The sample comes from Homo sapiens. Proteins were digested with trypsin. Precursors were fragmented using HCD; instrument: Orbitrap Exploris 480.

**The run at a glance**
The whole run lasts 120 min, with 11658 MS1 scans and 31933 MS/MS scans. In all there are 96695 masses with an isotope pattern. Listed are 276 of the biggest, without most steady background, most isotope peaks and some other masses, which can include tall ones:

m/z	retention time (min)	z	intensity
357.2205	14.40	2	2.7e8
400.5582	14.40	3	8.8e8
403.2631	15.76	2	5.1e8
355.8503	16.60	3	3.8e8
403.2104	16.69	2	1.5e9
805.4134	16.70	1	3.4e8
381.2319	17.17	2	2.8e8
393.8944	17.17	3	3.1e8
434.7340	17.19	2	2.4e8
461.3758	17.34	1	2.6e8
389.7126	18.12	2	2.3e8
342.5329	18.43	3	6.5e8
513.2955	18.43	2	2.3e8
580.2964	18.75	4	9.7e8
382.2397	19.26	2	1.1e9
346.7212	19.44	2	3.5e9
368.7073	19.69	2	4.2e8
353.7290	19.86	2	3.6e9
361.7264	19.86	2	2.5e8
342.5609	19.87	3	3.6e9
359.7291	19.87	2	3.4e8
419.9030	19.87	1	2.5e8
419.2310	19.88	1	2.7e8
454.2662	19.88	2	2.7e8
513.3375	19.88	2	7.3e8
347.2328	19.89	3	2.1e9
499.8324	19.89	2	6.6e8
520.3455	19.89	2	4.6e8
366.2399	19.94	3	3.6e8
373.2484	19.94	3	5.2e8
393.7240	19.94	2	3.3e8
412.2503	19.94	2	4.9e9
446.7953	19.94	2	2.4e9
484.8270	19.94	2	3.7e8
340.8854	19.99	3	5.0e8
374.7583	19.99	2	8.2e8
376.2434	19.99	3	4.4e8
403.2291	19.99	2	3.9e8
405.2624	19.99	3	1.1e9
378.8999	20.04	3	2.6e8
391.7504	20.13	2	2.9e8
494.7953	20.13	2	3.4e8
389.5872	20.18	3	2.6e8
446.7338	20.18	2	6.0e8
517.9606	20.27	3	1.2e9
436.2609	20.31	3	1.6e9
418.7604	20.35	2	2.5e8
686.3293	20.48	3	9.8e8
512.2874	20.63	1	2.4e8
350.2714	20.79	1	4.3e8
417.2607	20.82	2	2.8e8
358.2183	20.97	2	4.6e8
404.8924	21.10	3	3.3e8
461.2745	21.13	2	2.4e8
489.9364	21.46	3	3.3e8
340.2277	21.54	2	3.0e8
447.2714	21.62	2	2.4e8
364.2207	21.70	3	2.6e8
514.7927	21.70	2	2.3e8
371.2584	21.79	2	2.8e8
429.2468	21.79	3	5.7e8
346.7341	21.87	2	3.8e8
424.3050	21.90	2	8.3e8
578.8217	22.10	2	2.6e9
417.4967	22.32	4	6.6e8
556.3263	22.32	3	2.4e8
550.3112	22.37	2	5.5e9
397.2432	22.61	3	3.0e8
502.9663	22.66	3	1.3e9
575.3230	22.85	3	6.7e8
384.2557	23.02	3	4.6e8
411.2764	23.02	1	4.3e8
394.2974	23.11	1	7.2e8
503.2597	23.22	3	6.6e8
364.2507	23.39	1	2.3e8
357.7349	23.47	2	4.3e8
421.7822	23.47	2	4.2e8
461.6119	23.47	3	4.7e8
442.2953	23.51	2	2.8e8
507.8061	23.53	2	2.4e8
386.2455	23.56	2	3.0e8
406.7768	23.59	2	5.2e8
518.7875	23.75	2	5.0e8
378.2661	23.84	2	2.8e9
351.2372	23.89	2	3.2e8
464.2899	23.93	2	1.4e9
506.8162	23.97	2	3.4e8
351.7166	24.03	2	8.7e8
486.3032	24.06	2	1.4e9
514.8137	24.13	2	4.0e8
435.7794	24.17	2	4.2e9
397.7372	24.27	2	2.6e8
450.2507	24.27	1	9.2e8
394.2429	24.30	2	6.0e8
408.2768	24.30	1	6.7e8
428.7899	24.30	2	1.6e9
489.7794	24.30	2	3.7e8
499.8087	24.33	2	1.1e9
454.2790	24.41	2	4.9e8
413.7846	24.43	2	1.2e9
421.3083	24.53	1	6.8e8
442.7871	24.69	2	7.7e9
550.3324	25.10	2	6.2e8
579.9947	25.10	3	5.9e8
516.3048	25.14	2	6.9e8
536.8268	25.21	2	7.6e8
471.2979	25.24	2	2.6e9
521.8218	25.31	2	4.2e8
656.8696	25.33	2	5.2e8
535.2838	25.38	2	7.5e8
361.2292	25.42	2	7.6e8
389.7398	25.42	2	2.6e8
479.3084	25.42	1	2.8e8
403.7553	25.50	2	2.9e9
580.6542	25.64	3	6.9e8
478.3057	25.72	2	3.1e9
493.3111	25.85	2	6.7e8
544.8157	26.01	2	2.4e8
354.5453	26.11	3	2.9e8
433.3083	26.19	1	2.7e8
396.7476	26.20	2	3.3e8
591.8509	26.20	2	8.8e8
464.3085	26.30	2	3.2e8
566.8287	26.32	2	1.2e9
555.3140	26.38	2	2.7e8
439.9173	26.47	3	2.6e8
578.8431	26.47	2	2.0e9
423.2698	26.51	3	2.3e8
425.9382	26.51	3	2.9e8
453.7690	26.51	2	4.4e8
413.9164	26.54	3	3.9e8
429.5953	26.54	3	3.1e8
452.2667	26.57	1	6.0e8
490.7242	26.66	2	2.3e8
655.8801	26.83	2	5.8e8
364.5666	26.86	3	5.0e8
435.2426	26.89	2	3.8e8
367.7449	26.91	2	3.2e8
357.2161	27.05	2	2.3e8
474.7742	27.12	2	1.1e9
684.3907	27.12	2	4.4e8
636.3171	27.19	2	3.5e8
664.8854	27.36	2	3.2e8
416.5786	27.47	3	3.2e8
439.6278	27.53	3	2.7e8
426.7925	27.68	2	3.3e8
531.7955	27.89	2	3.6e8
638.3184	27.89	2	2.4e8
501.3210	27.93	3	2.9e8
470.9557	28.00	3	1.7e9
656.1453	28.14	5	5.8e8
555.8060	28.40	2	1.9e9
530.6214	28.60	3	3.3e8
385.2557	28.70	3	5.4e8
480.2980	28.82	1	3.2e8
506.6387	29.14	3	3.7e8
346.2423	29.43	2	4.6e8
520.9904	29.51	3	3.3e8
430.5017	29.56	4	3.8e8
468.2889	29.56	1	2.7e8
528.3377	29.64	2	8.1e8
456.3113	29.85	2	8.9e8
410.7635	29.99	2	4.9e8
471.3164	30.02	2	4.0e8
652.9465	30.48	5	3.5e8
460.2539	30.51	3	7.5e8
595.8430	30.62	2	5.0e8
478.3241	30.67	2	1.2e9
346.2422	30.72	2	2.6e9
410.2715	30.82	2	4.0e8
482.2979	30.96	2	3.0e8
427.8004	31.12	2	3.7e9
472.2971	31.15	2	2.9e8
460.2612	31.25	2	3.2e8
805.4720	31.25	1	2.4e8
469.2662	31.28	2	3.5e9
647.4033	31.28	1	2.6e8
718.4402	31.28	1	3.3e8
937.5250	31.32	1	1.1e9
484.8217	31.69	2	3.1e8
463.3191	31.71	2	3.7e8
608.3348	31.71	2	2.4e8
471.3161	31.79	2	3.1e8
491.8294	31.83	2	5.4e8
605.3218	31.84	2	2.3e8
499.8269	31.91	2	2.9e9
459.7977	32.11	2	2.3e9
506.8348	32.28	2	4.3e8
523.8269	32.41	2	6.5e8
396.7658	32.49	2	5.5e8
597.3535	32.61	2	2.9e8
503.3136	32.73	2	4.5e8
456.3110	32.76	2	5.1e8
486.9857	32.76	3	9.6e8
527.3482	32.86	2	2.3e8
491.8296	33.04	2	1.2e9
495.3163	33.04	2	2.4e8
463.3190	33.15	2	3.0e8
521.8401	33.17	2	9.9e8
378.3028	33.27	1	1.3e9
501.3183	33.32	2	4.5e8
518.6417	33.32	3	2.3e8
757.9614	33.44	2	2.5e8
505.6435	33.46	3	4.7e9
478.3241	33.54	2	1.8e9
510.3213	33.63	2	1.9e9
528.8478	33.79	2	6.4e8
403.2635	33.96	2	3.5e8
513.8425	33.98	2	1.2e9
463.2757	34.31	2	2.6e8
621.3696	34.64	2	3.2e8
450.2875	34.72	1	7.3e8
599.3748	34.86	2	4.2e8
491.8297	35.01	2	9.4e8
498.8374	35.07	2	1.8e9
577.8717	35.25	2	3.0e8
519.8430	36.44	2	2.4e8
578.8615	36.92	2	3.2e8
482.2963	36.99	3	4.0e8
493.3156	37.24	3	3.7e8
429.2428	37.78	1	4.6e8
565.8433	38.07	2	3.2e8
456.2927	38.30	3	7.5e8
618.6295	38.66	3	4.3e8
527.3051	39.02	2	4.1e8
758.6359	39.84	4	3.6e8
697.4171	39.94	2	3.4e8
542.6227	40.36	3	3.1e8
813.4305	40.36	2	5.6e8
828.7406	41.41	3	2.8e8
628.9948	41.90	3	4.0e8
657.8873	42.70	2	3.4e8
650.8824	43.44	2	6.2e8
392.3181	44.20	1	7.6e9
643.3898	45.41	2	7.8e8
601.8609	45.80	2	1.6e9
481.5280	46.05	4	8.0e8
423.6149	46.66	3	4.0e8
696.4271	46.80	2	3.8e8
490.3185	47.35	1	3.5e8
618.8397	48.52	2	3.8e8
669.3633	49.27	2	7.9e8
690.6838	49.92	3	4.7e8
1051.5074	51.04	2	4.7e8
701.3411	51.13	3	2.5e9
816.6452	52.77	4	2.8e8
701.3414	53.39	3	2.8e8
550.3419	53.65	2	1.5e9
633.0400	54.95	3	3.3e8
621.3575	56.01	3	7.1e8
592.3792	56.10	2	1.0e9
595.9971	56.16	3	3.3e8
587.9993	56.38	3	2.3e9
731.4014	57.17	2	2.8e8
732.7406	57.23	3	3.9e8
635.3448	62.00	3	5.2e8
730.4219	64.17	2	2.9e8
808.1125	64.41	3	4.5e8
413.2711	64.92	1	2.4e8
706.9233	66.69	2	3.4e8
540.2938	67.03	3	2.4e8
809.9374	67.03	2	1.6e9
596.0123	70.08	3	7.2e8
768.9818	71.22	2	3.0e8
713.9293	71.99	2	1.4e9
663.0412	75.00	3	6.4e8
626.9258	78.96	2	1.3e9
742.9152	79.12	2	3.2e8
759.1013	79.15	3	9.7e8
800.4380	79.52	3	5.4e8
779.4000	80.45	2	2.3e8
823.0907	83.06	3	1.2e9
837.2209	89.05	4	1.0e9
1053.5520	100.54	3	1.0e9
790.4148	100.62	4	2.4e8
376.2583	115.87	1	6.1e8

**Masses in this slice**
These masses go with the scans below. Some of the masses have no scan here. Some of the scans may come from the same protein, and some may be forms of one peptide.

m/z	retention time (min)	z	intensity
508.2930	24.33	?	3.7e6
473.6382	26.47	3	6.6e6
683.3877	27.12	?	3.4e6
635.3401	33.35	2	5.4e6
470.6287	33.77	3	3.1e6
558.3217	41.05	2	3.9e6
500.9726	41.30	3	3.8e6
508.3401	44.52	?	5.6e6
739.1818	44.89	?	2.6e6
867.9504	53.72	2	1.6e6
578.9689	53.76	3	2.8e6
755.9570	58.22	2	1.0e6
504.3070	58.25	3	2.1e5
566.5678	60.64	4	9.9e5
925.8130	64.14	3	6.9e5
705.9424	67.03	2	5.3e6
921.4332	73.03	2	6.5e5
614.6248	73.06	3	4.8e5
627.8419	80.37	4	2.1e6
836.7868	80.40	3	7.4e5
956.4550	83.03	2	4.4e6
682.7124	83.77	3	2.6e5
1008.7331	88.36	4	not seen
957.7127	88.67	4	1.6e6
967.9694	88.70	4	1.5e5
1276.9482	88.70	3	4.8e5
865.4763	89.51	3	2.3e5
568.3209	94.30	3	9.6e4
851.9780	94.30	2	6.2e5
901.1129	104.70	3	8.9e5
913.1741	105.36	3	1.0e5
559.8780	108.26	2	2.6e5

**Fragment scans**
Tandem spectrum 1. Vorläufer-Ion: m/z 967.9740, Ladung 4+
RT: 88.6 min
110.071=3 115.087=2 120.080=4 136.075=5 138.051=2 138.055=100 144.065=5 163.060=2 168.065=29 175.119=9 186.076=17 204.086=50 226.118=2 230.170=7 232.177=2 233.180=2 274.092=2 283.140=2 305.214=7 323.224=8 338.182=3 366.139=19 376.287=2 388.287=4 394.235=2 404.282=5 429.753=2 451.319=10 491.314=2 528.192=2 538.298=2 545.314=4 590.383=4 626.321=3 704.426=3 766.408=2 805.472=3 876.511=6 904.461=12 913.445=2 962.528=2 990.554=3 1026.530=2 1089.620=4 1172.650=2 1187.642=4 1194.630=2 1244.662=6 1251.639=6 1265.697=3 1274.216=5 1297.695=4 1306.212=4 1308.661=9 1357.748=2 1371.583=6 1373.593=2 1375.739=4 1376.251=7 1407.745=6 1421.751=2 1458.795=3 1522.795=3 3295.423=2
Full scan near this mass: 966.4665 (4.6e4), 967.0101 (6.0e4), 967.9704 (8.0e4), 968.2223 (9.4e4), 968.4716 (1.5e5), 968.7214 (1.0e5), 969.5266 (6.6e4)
Candidates, best first:
1. [+304.2071]-VSVNTAN[+1257.4494]VTLGPQLM[+15.9949]EVTVYR - 90%
Peak labels:
immonium Y	136.075
HexNAc fragment oxonium	138.055
HexNAc fragment oxonium	144.065
HexNAc-2H2O oxonium	168.065
y1	175.119
HexNAc-H2O oxonium	186.076
HexNAc oxonium	204.086
int. PQ	226.118
int. GPQ	283.140
intact tag	305.214
y2	338.182
HexHexNAc oxonium	366.139
a1	376.287
b1	404.282
b2	491.314
Hex2HexNAc oxonium	528.192
y4	538.298
b3	590.383
y10^2	626.321
b4	704.426
y6	766.408
b5	805.472
b6	876.511
y7	913.445
y8-64	962.528
b7	990.554
y8	1026.530
b8	1089.620
b9-18	1172.650
y10-64	1187.642
y11-64	1244.662
y10	1251.639
Y0^2	1306.212
y11	1308.661
y12-64	1357.748
Y1^2	1407.745
y12	1421.751
y13-64	1458.795
y13	1522.795

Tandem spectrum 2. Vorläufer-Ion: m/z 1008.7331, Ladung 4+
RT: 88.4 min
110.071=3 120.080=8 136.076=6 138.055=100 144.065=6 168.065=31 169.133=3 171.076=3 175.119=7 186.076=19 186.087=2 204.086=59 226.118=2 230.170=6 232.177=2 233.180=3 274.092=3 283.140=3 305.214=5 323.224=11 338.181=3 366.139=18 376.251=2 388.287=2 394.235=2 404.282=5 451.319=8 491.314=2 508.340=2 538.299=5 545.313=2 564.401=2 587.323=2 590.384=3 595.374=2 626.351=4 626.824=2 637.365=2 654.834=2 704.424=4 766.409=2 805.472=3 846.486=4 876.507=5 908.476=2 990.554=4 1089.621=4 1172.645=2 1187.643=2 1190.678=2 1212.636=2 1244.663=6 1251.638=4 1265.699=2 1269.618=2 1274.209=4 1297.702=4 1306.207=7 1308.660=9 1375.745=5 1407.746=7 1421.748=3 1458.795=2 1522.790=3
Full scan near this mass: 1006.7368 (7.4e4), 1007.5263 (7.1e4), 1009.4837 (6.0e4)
Candidates, best first:
1. [+304.2071]-VSVNTAN[+1419.5022]VTLGPQLM[+15.9949]EVTVYR as its M+1 isotope - 90%
Peak labels:
immonium Y	136.076
HexNAc fragment oxonium	138.055
HexNAc fragment oxonium	144.065
HexNAc-2H2O oxonium	168.065
y1	175.119
HexNAc-H2O oxonium	186.076
int. AN	186.087
HexNAc oxonium	204.086
int. PQ	226.118
int. GPQ	283.140
intact tag	305.214
y2	338.181
HexHexNAc oxonium	366.139
b1	404.282
b2	491.314
y4	538.299
b3	590.384
y5	637.365
y11^2	654.834
b4	704.424
y6	766.409
b5	805.472
b6	876.507
b7	990.554
b8	1089.621
y10-64	1187.643
b9	1190.678
y11-64	1244.663
y10	1251.638
Y0^2	1306.207
y11	1308.660
Y1^2	1407.746
y12	1421.748
y13-64	1458.795
y13	1522.790

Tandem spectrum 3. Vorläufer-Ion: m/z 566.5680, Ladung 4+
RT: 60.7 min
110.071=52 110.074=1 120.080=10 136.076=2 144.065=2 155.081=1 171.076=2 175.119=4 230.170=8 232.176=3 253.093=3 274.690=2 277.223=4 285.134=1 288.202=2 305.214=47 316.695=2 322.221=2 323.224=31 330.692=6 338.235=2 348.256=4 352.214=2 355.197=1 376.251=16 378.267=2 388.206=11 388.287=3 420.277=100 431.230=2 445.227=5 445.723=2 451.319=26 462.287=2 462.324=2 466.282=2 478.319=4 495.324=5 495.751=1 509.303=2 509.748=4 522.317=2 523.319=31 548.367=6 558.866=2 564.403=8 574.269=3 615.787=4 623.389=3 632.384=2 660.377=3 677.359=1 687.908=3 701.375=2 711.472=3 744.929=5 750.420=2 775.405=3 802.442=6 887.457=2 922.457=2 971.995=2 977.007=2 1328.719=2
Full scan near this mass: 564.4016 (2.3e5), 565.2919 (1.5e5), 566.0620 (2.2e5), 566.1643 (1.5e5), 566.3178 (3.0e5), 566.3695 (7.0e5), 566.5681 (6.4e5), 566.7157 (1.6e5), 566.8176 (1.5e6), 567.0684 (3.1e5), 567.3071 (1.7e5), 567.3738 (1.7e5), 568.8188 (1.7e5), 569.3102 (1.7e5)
Candidates, best first:
1. [+304.2071]-AGLLGLLEEMRDERLSR as its M+1 isotope - 35%
Peak labels:
y1	175.119
intact tag	305.214
y5^2	330.692
a1	348.256
b1	376.251
y6^2	388.206
y5	660.377
y6	775.405

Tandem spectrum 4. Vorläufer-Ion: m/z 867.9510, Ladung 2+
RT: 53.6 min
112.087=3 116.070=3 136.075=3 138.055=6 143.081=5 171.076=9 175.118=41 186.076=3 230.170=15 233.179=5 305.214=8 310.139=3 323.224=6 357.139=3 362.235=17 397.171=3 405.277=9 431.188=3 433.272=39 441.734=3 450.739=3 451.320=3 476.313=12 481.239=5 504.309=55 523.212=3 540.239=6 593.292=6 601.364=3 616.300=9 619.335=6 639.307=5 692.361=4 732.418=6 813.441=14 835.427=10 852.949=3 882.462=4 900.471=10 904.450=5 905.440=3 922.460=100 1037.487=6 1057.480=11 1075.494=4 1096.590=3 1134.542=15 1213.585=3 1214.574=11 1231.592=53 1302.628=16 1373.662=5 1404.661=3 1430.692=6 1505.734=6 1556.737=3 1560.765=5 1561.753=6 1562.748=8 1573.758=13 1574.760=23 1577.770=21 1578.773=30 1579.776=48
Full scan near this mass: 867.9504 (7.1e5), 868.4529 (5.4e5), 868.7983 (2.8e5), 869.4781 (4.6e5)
Candidates, best first:
1. [+304.2071]-GAAPPDSPVVYSDR - 99%
Peak labels:
immonium R-17	112.087
immonium Y	136.075
int. AA	143.081
y1	175.118
intact tag	305.214
int. PPD	310.139
b1	362.235
int. PPDS	397.171
a2	405.277
b2	433.272
a3	476.313
b3	504.309
y4-17	523.212
y4	540.239
int. PPDSPV	593.292
b4	601.364
y11^2	616.300
y5	639.307
b6	813.441
y7	835.427
b7-18	882.462
b7	900.471
y8-18	904.450
y8-17	905.440
y8	922.460
y9	1037.487
b9	1096.590
y10	1134.542
y11-18	1213.585
y11-17	1214.574
y11	1231.592
y12	1302.628
y13	1373.662

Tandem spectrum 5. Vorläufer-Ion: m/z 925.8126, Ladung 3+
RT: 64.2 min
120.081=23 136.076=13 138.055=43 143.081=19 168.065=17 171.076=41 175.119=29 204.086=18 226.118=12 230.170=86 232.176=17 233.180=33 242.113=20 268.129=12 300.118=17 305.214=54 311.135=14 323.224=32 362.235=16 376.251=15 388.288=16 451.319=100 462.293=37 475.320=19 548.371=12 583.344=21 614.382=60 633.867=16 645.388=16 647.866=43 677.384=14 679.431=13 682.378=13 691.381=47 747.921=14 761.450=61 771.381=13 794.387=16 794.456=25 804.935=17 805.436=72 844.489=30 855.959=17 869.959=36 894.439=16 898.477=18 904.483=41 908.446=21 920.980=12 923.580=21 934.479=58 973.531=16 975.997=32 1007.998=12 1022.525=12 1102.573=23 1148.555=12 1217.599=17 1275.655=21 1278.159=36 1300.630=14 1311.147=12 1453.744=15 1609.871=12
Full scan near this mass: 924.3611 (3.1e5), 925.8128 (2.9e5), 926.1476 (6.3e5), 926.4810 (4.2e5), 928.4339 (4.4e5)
Candidates, best first:
1. [+304.2071]-AK[+304.2071]DQNESLDEEM[+15.9949]FYK[+304.2071] - 99%
Peak labels:
immonium F	120.081
immonium Y	136.076
intact tag	305.214
b1	376.251
y1	451.319
b3^2	462.293
b5^2	583.344
y2	614.382
b6^2	647.866
b7-18^2	682.378
b7^2	691.381
b8^2	747.921
y3	761.450
b9^2	805.436
y4-64	844.489
b10^2	869.959
precursor-64^3	904.483
b3	923.580
b11^2	934.479
y5-64	973.531
b12^2	1007.998
y6-64	1102.573
y6-18	1148.555
y7-64	1217.599
b9	1609.871

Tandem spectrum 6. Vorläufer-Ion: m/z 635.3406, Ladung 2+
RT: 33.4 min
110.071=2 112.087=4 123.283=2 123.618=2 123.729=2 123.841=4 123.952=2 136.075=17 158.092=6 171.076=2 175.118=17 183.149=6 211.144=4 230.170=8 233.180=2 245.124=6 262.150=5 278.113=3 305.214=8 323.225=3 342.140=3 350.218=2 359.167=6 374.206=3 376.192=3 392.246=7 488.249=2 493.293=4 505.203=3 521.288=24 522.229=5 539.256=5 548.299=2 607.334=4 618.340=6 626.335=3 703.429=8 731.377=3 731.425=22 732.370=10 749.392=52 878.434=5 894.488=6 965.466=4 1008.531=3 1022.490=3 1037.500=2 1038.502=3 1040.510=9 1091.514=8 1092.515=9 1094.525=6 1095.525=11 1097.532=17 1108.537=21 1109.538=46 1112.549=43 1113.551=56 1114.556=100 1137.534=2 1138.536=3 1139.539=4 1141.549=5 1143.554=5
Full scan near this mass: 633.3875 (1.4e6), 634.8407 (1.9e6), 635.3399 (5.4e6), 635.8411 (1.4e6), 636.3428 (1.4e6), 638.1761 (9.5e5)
Candidates, best first:
1. [+304.2071]-SEPIYNSR - 99%
Peak labels:
immonium R-17	112.087
immonium Y	136.075
y1-17	158.092
y1	175.118
y2-17	245.124
y2	262.150
intact tag	305.214
y3-17	359.167
int. PIY	374.206
y3	376.192
b1	392.246
int. PIYN	488.249
a2	493.293
b2	521.288
y4-17	522.229
y4	539.256
b3	618.340
precursor-18^2	626.335
a4	703.429
y6-18	731.377
b4	731.425
y6-17	732.370
y6	749.392
y7	878.434
b5	894.488
b6	1008.531

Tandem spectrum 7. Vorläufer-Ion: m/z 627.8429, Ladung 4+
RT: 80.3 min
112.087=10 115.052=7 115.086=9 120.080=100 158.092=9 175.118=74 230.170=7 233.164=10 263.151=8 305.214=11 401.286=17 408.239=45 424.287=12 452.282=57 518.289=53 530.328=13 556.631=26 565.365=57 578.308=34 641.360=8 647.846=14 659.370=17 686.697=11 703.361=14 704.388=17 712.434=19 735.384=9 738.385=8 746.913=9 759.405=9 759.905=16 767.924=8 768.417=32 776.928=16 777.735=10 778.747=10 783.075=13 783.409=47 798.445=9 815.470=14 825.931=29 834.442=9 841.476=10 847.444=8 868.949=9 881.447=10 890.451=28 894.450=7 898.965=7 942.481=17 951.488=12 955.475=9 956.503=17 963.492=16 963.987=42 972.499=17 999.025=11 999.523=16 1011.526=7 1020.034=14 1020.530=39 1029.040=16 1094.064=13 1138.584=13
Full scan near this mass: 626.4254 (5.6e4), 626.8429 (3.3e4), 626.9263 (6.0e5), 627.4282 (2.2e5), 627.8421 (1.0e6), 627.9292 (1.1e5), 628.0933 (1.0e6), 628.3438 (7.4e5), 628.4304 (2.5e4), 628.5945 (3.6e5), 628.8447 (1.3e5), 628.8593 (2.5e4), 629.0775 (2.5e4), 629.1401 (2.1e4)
Candidates, best first:
1. [+304.2071]-FIFEDQIRPQDREELLR - 99%
Peak labels:
immonium R-17	112.087
immonium F	120.080
y1-17	158.092
y1	175.118
intact tag	305.214
y3	401.286
y6^2	408.239
a1	424.287
b1	452.282
y12^3	518.289
y4	530.328
y13^3	556.631
b2	565.365
y9^2	578.308
y5-18	641.360
y10-17^2	647.846
y5	659.370
b14^3	703.361
y11-17^2	704.388
b3	712.434
y12-18^2	767.924
y12-17^2	768.417
y12^2	776.928
b16^3	778.747
y6-17	798.445
y6	815.470
y13-17^2	825.931
y13^2	834.442
b4	841.476
b11^2	847.444
y14-17^2	890.451
y14^2	898.965
b5	956.503
y15-18^2	963.492
y15-17^2	963.987
y15^2	972.499
y16-18^2	1020.034
y16-17^2	1020.530
y16^2	1029.040
y9-17	1138.584

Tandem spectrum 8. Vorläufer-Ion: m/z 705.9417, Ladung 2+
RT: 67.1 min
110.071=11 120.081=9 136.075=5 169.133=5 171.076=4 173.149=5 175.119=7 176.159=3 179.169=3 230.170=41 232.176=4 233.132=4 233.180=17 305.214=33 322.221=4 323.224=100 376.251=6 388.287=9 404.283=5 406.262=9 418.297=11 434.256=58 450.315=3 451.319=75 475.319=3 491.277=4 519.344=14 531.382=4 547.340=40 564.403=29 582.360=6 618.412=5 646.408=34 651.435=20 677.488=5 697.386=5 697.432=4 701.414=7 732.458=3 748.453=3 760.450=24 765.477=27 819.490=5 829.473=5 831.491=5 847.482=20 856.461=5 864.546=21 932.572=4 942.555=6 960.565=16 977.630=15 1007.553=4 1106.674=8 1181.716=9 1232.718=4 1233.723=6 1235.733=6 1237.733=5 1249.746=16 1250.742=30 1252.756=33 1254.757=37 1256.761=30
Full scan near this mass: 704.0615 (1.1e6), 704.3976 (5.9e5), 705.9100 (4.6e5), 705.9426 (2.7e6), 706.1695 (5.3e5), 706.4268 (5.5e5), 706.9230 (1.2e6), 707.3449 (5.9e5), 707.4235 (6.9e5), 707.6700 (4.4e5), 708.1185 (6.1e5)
Candidates, best first:
1. [+304.2071]-EIVNSLK[+304.2071] - 99%
Peak labels:
intact tag	305.214
a1	406.262
b1	434.256
y1	451.319
a2	519.344
b2	547.340
y2	564.403
a3	618.412
b3	646.408
y3	651.435
precursor-17^2	697.432
a4	732.458
y4-17	748.453
b4	760.450
y4	765.477
a5	819.490
b5-18	829.473
b5	847.482
y5	864.546
a6	932.572
b6-18	942.555
b6	960.565
y6	977.630

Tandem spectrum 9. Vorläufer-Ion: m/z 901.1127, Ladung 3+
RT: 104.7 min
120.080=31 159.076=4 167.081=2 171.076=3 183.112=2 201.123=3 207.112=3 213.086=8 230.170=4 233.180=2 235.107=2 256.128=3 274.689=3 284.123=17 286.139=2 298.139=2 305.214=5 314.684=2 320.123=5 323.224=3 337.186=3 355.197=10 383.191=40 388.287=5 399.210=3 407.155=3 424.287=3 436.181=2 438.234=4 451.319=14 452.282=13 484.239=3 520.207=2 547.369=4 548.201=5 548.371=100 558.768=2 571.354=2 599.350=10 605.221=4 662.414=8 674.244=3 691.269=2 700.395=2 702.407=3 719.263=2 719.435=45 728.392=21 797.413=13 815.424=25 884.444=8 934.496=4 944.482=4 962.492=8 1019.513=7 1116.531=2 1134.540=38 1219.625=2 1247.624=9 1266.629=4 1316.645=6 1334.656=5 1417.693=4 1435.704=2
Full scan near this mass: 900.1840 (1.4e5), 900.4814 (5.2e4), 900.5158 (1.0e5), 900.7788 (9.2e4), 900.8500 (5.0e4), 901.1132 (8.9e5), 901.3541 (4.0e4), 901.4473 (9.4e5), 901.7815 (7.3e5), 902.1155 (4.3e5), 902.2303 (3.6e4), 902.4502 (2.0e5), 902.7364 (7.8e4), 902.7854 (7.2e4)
Candidates, best first: no peptide assigned

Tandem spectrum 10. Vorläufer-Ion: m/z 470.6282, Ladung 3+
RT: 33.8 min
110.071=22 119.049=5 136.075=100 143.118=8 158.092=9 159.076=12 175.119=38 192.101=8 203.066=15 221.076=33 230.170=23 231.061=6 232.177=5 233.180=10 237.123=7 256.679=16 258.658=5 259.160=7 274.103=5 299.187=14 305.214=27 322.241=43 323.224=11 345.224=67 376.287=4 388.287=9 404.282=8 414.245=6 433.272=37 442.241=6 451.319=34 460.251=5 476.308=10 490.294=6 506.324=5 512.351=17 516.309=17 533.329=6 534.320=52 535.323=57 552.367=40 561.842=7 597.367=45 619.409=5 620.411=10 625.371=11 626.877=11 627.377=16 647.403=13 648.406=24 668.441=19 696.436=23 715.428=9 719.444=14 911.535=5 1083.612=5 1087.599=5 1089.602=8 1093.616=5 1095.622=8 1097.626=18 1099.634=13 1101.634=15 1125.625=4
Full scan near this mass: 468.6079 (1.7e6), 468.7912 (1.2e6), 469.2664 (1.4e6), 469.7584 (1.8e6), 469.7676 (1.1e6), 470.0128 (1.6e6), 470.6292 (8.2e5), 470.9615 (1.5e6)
Candidates, best first:
1. [+304.2071]-VK[+304.2071]GGDGIR - 90%
Peak labels:
y1-17	158.092
y1	175.119
y6^3	192.101
intact tag	305.214
y3	345.224
a1	376.287
b1	404.282
y4-18	442.241
y4	460.251
b5^2	533.329
b6^2	561.842

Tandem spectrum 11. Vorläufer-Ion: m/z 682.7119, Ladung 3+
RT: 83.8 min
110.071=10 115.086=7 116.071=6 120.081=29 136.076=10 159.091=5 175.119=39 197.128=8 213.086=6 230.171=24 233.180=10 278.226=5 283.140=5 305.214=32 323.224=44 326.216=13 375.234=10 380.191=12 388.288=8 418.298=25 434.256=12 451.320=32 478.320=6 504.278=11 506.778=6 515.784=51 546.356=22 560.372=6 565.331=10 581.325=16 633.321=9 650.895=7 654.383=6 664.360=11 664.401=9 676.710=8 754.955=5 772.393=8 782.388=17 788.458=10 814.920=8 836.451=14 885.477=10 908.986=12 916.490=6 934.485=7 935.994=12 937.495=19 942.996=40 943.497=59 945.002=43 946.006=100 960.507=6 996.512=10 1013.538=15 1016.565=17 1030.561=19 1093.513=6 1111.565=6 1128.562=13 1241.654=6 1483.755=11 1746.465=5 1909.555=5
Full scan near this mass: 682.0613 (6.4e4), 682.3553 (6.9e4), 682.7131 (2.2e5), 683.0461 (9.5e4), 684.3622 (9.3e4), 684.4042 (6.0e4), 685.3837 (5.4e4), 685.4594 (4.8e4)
Candidates, best first:
1. [+304.2071]-IQQNLDQLREELSR - 99%
Peak labels:
y1	175.119
intact tag	305.214
y3	375.234
b1	418.298
y4	504.278
y8-18^2	506.778
y8^2	515.784
b2	546.356
y5	633.321
precursor-18^3	676.710
y6-17	772.393
b4	788.458
y13^2	814.920
b11^2	836.451
y7-17	885.477
y8-17	1013.538
b6	1016.565
y8	1030.561
y9-17	1128.562
y10-17	1241.654
y12-17	1483.755

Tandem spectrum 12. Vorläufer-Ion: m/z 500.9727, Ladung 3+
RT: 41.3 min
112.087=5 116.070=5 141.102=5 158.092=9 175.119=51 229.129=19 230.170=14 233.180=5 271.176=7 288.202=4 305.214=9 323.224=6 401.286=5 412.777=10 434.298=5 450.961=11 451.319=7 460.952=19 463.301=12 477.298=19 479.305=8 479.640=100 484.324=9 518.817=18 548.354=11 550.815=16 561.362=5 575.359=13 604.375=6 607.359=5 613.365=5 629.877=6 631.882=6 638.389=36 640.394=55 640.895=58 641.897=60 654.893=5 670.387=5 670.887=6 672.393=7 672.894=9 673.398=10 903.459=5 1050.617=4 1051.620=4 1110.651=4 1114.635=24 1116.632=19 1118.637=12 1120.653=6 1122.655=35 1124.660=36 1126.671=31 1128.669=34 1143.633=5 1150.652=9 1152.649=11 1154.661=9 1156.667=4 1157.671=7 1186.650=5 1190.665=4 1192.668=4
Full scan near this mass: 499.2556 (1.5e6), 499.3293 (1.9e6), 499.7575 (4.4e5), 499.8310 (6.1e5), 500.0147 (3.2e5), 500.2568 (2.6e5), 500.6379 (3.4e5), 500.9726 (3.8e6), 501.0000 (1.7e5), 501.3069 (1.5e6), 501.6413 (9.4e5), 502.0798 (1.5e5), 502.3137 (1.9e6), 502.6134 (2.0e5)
Candidates, best first:
1. [+304.2071]-SK[+304.2071]EM[+15.9949]ILR - 90%
Peak labels:
immonium R-17	112.087
y1-17	158.092
y1	175.119
y2-17	271.176
y2	288.202
intact tag	305.214
y3	401.286
b2^2	412.777
b3^2	477.298
precursor-64^3	479.640
y4-64	484.324
b4^2	550.815
b5^2	607.359
y5-64	613.365
b6-18^2	654.893

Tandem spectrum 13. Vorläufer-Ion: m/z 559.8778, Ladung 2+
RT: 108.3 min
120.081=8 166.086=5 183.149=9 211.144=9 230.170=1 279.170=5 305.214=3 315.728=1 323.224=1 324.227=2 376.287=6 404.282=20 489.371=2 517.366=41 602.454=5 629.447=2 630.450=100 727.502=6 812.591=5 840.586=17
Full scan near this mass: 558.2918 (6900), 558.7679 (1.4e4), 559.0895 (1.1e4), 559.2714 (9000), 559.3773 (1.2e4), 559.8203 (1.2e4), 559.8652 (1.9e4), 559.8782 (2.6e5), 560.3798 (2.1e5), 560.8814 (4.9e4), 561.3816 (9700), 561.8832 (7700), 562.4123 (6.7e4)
Candidates, best first:
1. [+304.2071]-VLLPLIF - 98%
Peak labels:
immonium F	120.081
y1	166.086
int. LP-28	183.149
int. LP	211.144
y2	279.170
intact tag	305.214
int. LLP	324.227
a1	376.287
b1	404.282
a2	489.371
b2	517.366
a3	602.454
b3	630.450
b4	727.502
a5	812.591
b5	840.586

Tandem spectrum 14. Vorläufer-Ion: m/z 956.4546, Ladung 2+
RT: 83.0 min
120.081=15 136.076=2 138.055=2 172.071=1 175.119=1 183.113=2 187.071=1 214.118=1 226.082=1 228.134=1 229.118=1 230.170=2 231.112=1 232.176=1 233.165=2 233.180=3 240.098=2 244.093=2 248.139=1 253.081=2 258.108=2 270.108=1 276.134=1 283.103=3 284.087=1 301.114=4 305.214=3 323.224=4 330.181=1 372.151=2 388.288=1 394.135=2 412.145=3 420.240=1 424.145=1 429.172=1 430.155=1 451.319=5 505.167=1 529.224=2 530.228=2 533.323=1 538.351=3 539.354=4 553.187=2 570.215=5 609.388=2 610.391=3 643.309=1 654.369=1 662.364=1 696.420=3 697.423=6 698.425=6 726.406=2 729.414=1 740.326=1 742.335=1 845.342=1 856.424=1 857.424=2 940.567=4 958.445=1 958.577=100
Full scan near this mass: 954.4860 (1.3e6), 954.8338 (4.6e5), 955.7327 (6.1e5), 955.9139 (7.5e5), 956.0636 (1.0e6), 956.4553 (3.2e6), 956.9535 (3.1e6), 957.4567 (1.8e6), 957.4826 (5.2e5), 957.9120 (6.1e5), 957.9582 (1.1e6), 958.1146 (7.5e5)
Candidates, best first: no reliable match

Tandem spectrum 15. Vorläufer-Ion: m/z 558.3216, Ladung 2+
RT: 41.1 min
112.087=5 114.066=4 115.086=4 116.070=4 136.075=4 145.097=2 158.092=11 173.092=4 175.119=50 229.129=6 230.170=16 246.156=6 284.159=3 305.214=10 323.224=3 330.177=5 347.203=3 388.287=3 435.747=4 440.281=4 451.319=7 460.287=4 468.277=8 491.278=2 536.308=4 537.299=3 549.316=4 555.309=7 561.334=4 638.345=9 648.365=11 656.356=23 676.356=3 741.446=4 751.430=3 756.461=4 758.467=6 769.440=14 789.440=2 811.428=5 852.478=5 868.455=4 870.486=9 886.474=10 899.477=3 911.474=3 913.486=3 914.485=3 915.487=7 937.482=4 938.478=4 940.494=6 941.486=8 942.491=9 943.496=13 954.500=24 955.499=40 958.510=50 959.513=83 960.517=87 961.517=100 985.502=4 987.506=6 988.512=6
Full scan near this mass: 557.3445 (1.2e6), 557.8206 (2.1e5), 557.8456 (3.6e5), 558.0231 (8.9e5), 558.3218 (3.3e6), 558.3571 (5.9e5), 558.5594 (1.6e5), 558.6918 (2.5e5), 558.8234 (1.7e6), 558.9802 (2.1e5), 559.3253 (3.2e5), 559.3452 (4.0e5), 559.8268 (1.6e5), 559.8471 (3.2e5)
Candidates, best first:
1. [+304.2071]-YSTLTAR - 99%
Peak labels:
immonium R-17	112.087
immonium Y	136.075
y1-17	158.092
y1	175.119
y2-17	229.129
y2	246.156
intact tag	305.214
y3-17	330.177
y3	347.203
a1	440.281
y4	460.287
b1	468.277
b2-18	537.299
precursor-18^2	549.316
b2	555.309
y5	561.334
b3-18	638.345
y6	648.365
b3	656.356
a4	741.446
b4-18	751.430
b4	769.440
b5-18	852.478
b5	870.486

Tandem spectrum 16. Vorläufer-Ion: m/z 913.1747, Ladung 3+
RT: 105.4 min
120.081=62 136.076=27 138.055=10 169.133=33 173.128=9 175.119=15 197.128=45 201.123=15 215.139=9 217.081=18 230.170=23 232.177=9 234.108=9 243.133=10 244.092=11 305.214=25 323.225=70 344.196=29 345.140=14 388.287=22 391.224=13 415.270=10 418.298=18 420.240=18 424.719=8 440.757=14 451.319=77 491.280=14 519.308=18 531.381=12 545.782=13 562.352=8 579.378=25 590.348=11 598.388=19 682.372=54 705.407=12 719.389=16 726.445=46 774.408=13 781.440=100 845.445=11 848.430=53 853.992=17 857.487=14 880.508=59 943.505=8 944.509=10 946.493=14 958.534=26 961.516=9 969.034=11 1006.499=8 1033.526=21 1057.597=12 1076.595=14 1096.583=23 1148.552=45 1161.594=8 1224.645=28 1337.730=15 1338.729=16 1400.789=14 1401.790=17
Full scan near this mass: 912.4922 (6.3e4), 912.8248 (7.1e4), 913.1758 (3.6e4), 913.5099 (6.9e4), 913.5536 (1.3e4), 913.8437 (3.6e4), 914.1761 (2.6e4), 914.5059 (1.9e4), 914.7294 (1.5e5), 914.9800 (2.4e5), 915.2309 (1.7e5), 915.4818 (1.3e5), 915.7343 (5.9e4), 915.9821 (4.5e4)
Candidates, best first:
1. [+304.2071]-DVYVVTDQIPVFVTMFQK[+304.2071] - 99%
Peak labels:
immonium F	120.081
immonium Y	136.076
int. PV-28	169.133
int. VT-28	173.128
int. PV	197.128
int. VT	201.123
int. TD	217.081
int. DQ	244.092
intact tag	305.214
int. PVF	344.196
int. TDQ	345.140
b1	420.240
y1	451.319
b2	519.308
y2-17	562.352
y2	579.378
b3	682.372
y3	726.445
b4	781.440
y4	857.487
b5	880.508
y5	958.534
y6	1057.597
b7	1096.583
b8	1224.645
b9	1337.730
b9 13C	1338.729
y9	1400.789
y9 13C	1401.790

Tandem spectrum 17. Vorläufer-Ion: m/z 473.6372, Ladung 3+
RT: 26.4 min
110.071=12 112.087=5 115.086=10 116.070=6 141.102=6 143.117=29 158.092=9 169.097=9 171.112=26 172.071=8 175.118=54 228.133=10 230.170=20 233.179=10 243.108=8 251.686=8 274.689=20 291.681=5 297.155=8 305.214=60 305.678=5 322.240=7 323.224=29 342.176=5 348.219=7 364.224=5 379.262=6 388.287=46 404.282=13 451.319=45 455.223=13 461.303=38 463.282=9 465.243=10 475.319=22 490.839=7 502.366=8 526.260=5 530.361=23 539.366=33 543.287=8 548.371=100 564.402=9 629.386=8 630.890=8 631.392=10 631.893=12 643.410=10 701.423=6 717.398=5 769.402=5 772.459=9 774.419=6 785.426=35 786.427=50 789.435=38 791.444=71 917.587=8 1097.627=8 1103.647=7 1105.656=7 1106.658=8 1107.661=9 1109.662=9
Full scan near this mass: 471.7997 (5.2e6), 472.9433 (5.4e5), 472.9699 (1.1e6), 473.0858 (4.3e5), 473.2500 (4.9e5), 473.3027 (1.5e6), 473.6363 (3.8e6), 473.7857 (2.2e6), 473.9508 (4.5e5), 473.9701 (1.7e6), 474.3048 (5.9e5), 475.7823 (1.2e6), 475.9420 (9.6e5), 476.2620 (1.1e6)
Candidates, best first:
1. VAGNPK[+304.2071]PK[+304.2071] - 99%
Peak labels:
a2	143.117
b2	171.112
b3	228.133
int. AGN	243.108
y2^2	274.689
intact tag	305.214
b4	342.176
y1	451.319
y3^2	490.839
y2-18	530.361
y4^2	539.366
y2	548.371
int. GNPK[+304.2071]	701.423

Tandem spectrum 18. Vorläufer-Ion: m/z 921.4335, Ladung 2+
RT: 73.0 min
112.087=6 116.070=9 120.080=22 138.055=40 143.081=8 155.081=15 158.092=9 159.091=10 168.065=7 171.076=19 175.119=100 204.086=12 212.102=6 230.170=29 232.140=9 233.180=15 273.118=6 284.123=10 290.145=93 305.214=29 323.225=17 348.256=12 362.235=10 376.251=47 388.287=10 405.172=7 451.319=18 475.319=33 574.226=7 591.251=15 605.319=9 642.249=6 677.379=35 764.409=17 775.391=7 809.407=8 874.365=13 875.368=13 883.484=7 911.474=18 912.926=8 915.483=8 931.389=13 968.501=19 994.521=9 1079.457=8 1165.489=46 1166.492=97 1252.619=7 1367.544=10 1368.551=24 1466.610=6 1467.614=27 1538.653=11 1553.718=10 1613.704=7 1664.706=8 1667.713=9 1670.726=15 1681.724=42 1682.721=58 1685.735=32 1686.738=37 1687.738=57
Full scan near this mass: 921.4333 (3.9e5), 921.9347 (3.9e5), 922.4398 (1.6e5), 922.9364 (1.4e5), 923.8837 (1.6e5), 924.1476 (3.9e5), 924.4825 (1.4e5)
Candidates, best first:
1. [+304.2071]-AVSDSFGPGEWDDR - 99%
Peak labels:
immonium R-17	112.087
immonium F	120.080
int. GP	155.081
y1-17	158.092
immonium W	159.091
y1	175.119
int. GPG	212.102
y2-17	273.118
int. PGE	284.123
y2	290.145
intact tag	305.214
a1	348.256
b1	376.251
y3	405.172
b2	475.319
y4-17	574.226
y4	591.251
b4	677.379
b5	764.409
y7	874.365
y7 13C	875.368
a6	883.484
b6	911.474
precursor-17^2	912.926
y8	931.389
b7	968.501
y10	1165.489
y12	1367.544
y13	1466.610

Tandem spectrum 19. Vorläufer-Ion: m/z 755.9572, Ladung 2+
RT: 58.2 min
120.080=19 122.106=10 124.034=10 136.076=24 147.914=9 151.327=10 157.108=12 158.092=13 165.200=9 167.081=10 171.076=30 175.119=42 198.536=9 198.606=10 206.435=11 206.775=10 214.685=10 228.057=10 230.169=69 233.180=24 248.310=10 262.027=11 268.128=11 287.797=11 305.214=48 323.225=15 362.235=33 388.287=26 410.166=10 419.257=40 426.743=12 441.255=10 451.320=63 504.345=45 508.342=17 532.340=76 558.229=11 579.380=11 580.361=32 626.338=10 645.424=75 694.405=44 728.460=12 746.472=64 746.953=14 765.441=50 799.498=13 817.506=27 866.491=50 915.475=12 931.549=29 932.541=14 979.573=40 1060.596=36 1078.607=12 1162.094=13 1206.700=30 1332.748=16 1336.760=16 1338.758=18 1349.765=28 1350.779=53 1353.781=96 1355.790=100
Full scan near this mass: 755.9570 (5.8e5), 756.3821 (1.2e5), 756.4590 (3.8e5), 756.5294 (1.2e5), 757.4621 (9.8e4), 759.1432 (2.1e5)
Candidates, best first:
1. [+304.2071]-NILAESQK[+304.2071] - 90%
Peak labels:
intact tag	305.214
b1	419.257
y1	451.320
a2	504.345
b2	532.340
y2	579.380
b3	645.424
precursor-18^2	746.953
y5	866.491
b6	932.541
y6	979.573
b7	1060.596

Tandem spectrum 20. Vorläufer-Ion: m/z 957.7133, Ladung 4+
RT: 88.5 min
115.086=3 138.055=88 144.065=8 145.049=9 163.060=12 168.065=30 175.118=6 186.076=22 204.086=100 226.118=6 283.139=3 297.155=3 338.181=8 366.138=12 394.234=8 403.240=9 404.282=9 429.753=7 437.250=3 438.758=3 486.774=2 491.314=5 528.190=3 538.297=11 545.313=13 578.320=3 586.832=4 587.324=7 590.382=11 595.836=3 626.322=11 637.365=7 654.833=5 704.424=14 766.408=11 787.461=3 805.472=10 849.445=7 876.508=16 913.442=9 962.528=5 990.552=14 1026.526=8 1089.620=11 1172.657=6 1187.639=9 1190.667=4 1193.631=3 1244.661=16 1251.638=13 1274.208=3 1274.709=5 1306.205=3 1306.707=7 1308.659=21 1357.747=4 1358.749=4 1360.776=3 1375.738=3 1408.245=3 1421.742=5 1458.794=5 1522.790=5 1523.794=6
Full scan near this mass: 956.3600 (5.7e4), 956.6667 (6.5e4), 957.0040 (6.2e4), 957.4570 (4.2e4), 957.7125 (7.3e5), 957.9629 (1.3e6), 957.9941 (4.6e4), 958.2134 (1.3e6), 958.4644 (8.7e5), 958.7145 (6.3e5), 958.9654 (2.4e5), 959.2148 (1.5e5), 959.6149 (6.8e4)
Candidates, best first: none found

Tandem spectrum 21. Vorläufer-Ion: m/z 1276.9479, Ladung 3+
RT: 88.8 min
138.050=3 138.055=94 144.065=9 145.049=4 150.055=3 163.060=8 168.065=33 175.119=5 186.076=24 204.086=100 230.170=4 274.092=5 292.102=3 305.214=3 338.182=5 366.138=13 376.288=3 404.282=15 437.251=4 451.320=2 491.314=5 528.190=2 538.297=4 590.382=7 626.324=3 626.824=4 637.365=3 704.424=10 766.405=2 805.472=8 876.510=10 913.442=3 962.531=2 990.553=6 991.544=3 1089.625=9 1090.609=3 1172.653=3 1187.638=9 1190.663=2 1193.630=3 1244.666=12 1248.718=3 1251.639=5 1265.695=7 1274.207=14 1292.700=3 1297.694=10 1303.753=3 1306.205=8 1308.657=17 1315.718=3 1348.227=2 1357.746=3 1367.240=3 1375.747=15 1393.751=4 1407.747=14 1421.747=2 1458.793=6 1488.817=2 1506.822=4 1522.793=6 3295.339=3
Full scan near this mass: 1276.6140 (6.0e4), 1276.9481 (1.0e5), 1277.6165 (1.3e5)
Candidates, best first:
1. [+304.2071]-VSVNTANVTLGPQLM[+15.9949]EVTVYR with an N-glycan of about 1216 Da, composition not settled, taking the precursor as the M+1 isotope peak - 90%
Peak labels:
HexNAc fragment oxonium	138.055
HexNAc fragment oxonium	144.065
HexNAc-2H2O oxonium	168.065
y1	175.119
HexNAc-H2O oxonium	186.076
HexNAc oxonium	204.086
intact tag	305.214
y2	338.182
HexHexNAc oxonium	366.138
a1	376.288
b1	404.282
y3	437.251
b2	491.314
Hex2HexNAc oxonium	528.190
y4	538.297
b3	590.382
y10^2	626.324
y10^2 13C	626.824
y5	637.365
b4	704.424
y6	766.405
b5	805.472
b6	876.510
y7	913.442
y8-64	962.531
b7	990.553
b8	1089.625
b9-18	1172.653
y10-64	1187.638
b9	1190.663
y11-64	1244.666
y10	1251.639
b10	1303.753
Y0^2	1306.205
y11	1308.657
y12-64	1357.746
Y1^2	1407.747
y12	1421.747
y13-64	1458.793
y13	1522.793

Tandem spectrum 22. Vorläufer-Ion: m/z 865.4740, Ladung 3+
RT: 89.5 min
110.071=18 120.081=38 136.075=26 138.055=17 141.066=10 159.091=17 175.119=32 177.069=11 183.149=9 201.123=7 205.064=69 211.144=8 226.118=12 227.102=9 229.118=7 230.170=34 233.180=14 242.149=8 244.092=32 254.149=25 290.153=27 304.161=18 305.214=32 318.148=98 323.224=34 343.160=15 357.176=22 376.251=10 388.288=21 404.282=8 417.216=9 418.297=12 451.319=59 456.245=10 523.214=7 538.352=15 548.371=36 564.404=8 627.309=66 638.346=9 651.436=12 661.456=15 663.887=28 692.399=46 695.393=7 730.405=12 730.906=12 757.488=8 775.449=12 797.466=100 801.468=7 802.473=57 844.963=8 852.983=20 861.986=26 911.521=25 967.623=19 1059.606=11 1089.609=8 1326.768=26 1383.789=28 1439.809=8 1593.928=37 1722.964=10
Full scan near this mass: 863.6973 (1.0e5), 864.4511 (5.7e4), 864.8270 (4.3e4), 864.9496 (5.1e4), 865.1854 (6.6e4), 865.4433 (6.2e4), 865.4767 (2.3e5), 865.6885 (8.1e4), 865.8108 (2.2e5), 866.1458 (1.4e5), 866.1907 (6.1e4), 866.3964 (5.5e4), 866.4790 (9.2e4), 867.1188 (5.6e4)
Candidates, best first:
1. M[+15.9949]GLVDQLVEPLGPGLK[+304.2071]PPEER - 99%
Peak labels:
b2-64	141.066
y1	175.119
a2	177.069
int. PL-28	183.149
int. VE-28	201.123
b2	205.064
int. PL	211.144
int. EP	227.102
int. VE	229.118
int. QL	242.149
int. DQ	244.092
b3-64	254.149
a3	290.153
y2	304.161
intact tag	305.214
b3	318.148
int. VDQ	343.160
int. DQL	357.176
b4	417.216
int. LVDQ	456.245
y5	627.309
y9^2	663.887
y10^2	692.399
y12^2	797.466
y13-18^2	852.983
y13^2	861.986
y14^2	911.521
y6	1059.606
y17^2	1089.609
y9	1326.768
y10	1383.789
y12	1593.928
y13	1722.964

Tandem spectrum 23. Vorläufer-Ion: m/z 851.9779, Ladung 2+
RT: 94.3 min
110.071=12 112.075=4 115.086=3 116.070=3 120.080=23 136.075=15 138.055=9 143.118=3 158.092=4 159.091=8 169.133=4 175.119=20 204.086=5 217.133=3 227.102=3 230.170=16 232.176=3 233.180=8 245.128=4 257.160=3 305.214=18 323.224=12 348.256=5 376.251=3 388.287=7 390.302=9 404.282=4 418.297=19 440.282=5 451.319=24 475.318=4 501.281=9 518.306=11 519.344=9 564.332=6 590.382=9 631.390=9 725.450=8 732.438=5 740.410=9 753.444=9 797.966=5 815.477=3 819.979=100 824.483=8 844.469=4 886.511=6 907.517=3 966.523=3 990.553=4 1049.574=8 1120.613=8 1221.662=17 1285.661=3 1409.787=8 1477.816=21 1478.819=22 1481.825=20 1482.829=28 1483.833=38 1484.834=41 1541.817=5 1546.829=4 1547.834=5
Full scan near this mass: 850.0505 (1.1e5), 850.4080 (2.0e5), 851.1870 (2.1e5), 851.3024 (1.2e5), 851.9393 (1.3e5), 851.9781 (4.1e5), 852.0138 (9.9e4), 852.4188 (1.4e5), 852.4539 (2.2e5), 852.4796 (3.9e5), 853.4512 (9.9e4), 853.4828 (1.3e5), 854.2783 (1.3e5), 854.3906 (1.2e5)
Candidates, best first:
1. [+304.2071]-LTAYAM[+15.9949]TIPFVR - 99%
Peak labels:
immonium F	120.080
immonium Y	136.075
y1-17	158.092
y1	175.119
y2-17	257.160
intact tag	305.214
a1	390.302
b1	418.297
y4-17	501.281
y4	518.306
b2	519.344
b3	590.382
y5	631.390
a4	725.450
y6	732.438
b4	753.444
y7-64	815.477
precursor-64^2	819.979
b5	824.483
y8-64	886.511
b6-64	907.517
y9-64	1049.574
y10-64	1120.613
y11-64	1221.662
y11	1285.661

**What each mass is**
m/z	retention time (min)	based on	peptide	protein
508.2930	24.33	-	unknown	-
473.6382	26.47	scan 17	VAGNPK[+304.2071]PK[+304.2071]	PALLD
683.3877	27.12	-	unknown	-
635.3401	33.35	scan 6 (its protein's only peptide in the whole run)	[+304.2071]-SEPIYNSR	KPRP (or a close relative), a contaminant (rests on one peptide)
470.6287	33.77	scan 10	[+304.2071]-VK[+304.2071]GGDGIR	LMCD1
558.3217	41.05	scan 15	[+304.2071]-YSTLTAR	LMCD1
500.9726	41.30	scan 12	[+304.2071]-SK[+304.2071]EM[+15.9949]ILR	FGL2
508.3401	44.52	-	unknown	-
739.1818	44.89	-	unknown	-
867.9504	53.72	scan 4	[+304.2071]-GAAPPDSPVVYSDR	LMCD1
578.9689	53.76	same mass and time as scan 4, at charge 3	[+304.2071]-GAAPPDSPVVYSDR	LMCD1
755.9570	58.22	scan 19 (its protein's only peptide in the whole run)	[+304.2071]-NILAESQK[+304.2071]	MYLK2 (rests on one peptide)
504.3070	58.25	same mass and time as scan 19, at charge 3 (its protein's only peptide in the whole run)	[+304.2071]-NILAESQK[+304.2071]	MYLK2 (rests on one peptide)
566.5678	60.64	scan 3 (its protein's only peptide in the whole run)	[+304.2071]-AGLLGLLEEMRDERLSR as its M+1 isotope (only a guess)	MYH6 (or a close relative), if the peptide is right (rests on one peptide)
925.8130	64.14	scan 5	[+304.2071]-AK[+304.2071]DQNESLDEEM[+15.9949]FYK[+304.2071]	FERMT2
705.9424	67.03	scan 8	[+304.2071]-EIVNSLK[+304.2071]	FGL2
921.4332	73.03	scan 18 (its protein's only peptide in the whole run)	[+304.2071]-AVSDSFGPGEWDDR	TMBIM1 (rests on one peptide)
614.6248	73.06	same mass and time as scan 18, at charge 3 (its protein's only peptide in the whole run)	[+304.2071]-AVSDSFGPGEWDDR	TMBIM1 (rests on one peptide)
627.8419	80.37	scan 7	[+304.2071]-FIFEDQIRPQDREELLR	SLC4A1
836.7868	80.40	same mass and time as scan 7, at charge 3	[+304.2071]-FIFEDQIRPQDREELLR	SLC4A1
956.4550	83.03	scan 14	unknown	-
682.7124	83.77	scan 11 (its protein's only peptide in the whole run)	[+304.2071]-IQQNLDQLREELSR	APOA5 (rests on one peptide)
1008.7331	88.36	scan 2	[+304.2071]-VSVNTAN[+1419.5022]VTLGPQLM[+15.9949]EVTVYR as its M+1 isotope	GPNMB
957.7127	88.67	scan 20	unknown	-
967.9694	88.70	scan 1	[+304.2071]-VSVNTAN[+1257.4494]VTLGPQLM[+15.9949]EVTVYR	GPNMB
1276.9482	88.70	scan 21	[+304.2071]-VSVNTANVTLGPQLM[+15.9949]EVTVYR carrying about 1216 Da of N-glycan of unsettled composition, taking the precursor as the M+1 isotope peak	GPNMB
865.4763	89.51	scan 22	M[+15.9949]GLVDQLVEPLGPGLK[+304.2071]PPEER	HADHA
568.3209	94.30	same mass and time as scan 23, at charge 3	[+304.2071]-LTAYAM[+15.9949]TIPFVR	HADHA
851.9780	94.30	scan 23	[+304.2071]-LTAYAM[+15.9949]TIPFVR	HADHA
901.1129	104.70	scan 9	unknown	-
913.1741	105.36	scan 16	[+304.2071]-DVYVVTDQIPVFVTMFQK[+304.2071]	GPNMB
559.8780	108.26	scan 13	[+304.2071]-VLLPLIF	SLC4A1 (or a close relative)

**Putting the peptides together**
- Scans 1, 2, 16 and 21: 2 peptides of Transmembrane glycoprotein NMB (GPNMB, Q14956). These scans cover residues 194-214 and 228-245 of its 572 residues.
- Scans 4, 10 and 15: 3 peptides of LIM and cysteine-rich domains protein 1 (LMCD1, Q9NZU5). These scans cover residues 78-92 and 248-261 of its 365 residues.
- Scans 7 and 13: 2 peptides of Band 3 anion transport protein (SLC4A1, P02730). These scans cover residues 139-155 and 872-878 of its 911 residues. 1 of the peptides could also come from a close relative.
- Scans 8 and 12: 2 peptides of Fibroleukin (FGL2, Q14314). These scans cover residues 87-93 and 295-301 of its 439 residues.
- Scans 22 and 23: 2 peptides of Trifunctional enzyme subunit alpha, mitochondrial (HADHA, P40939). These scans cover residues 215-235 and 268-279 of its 763 residues.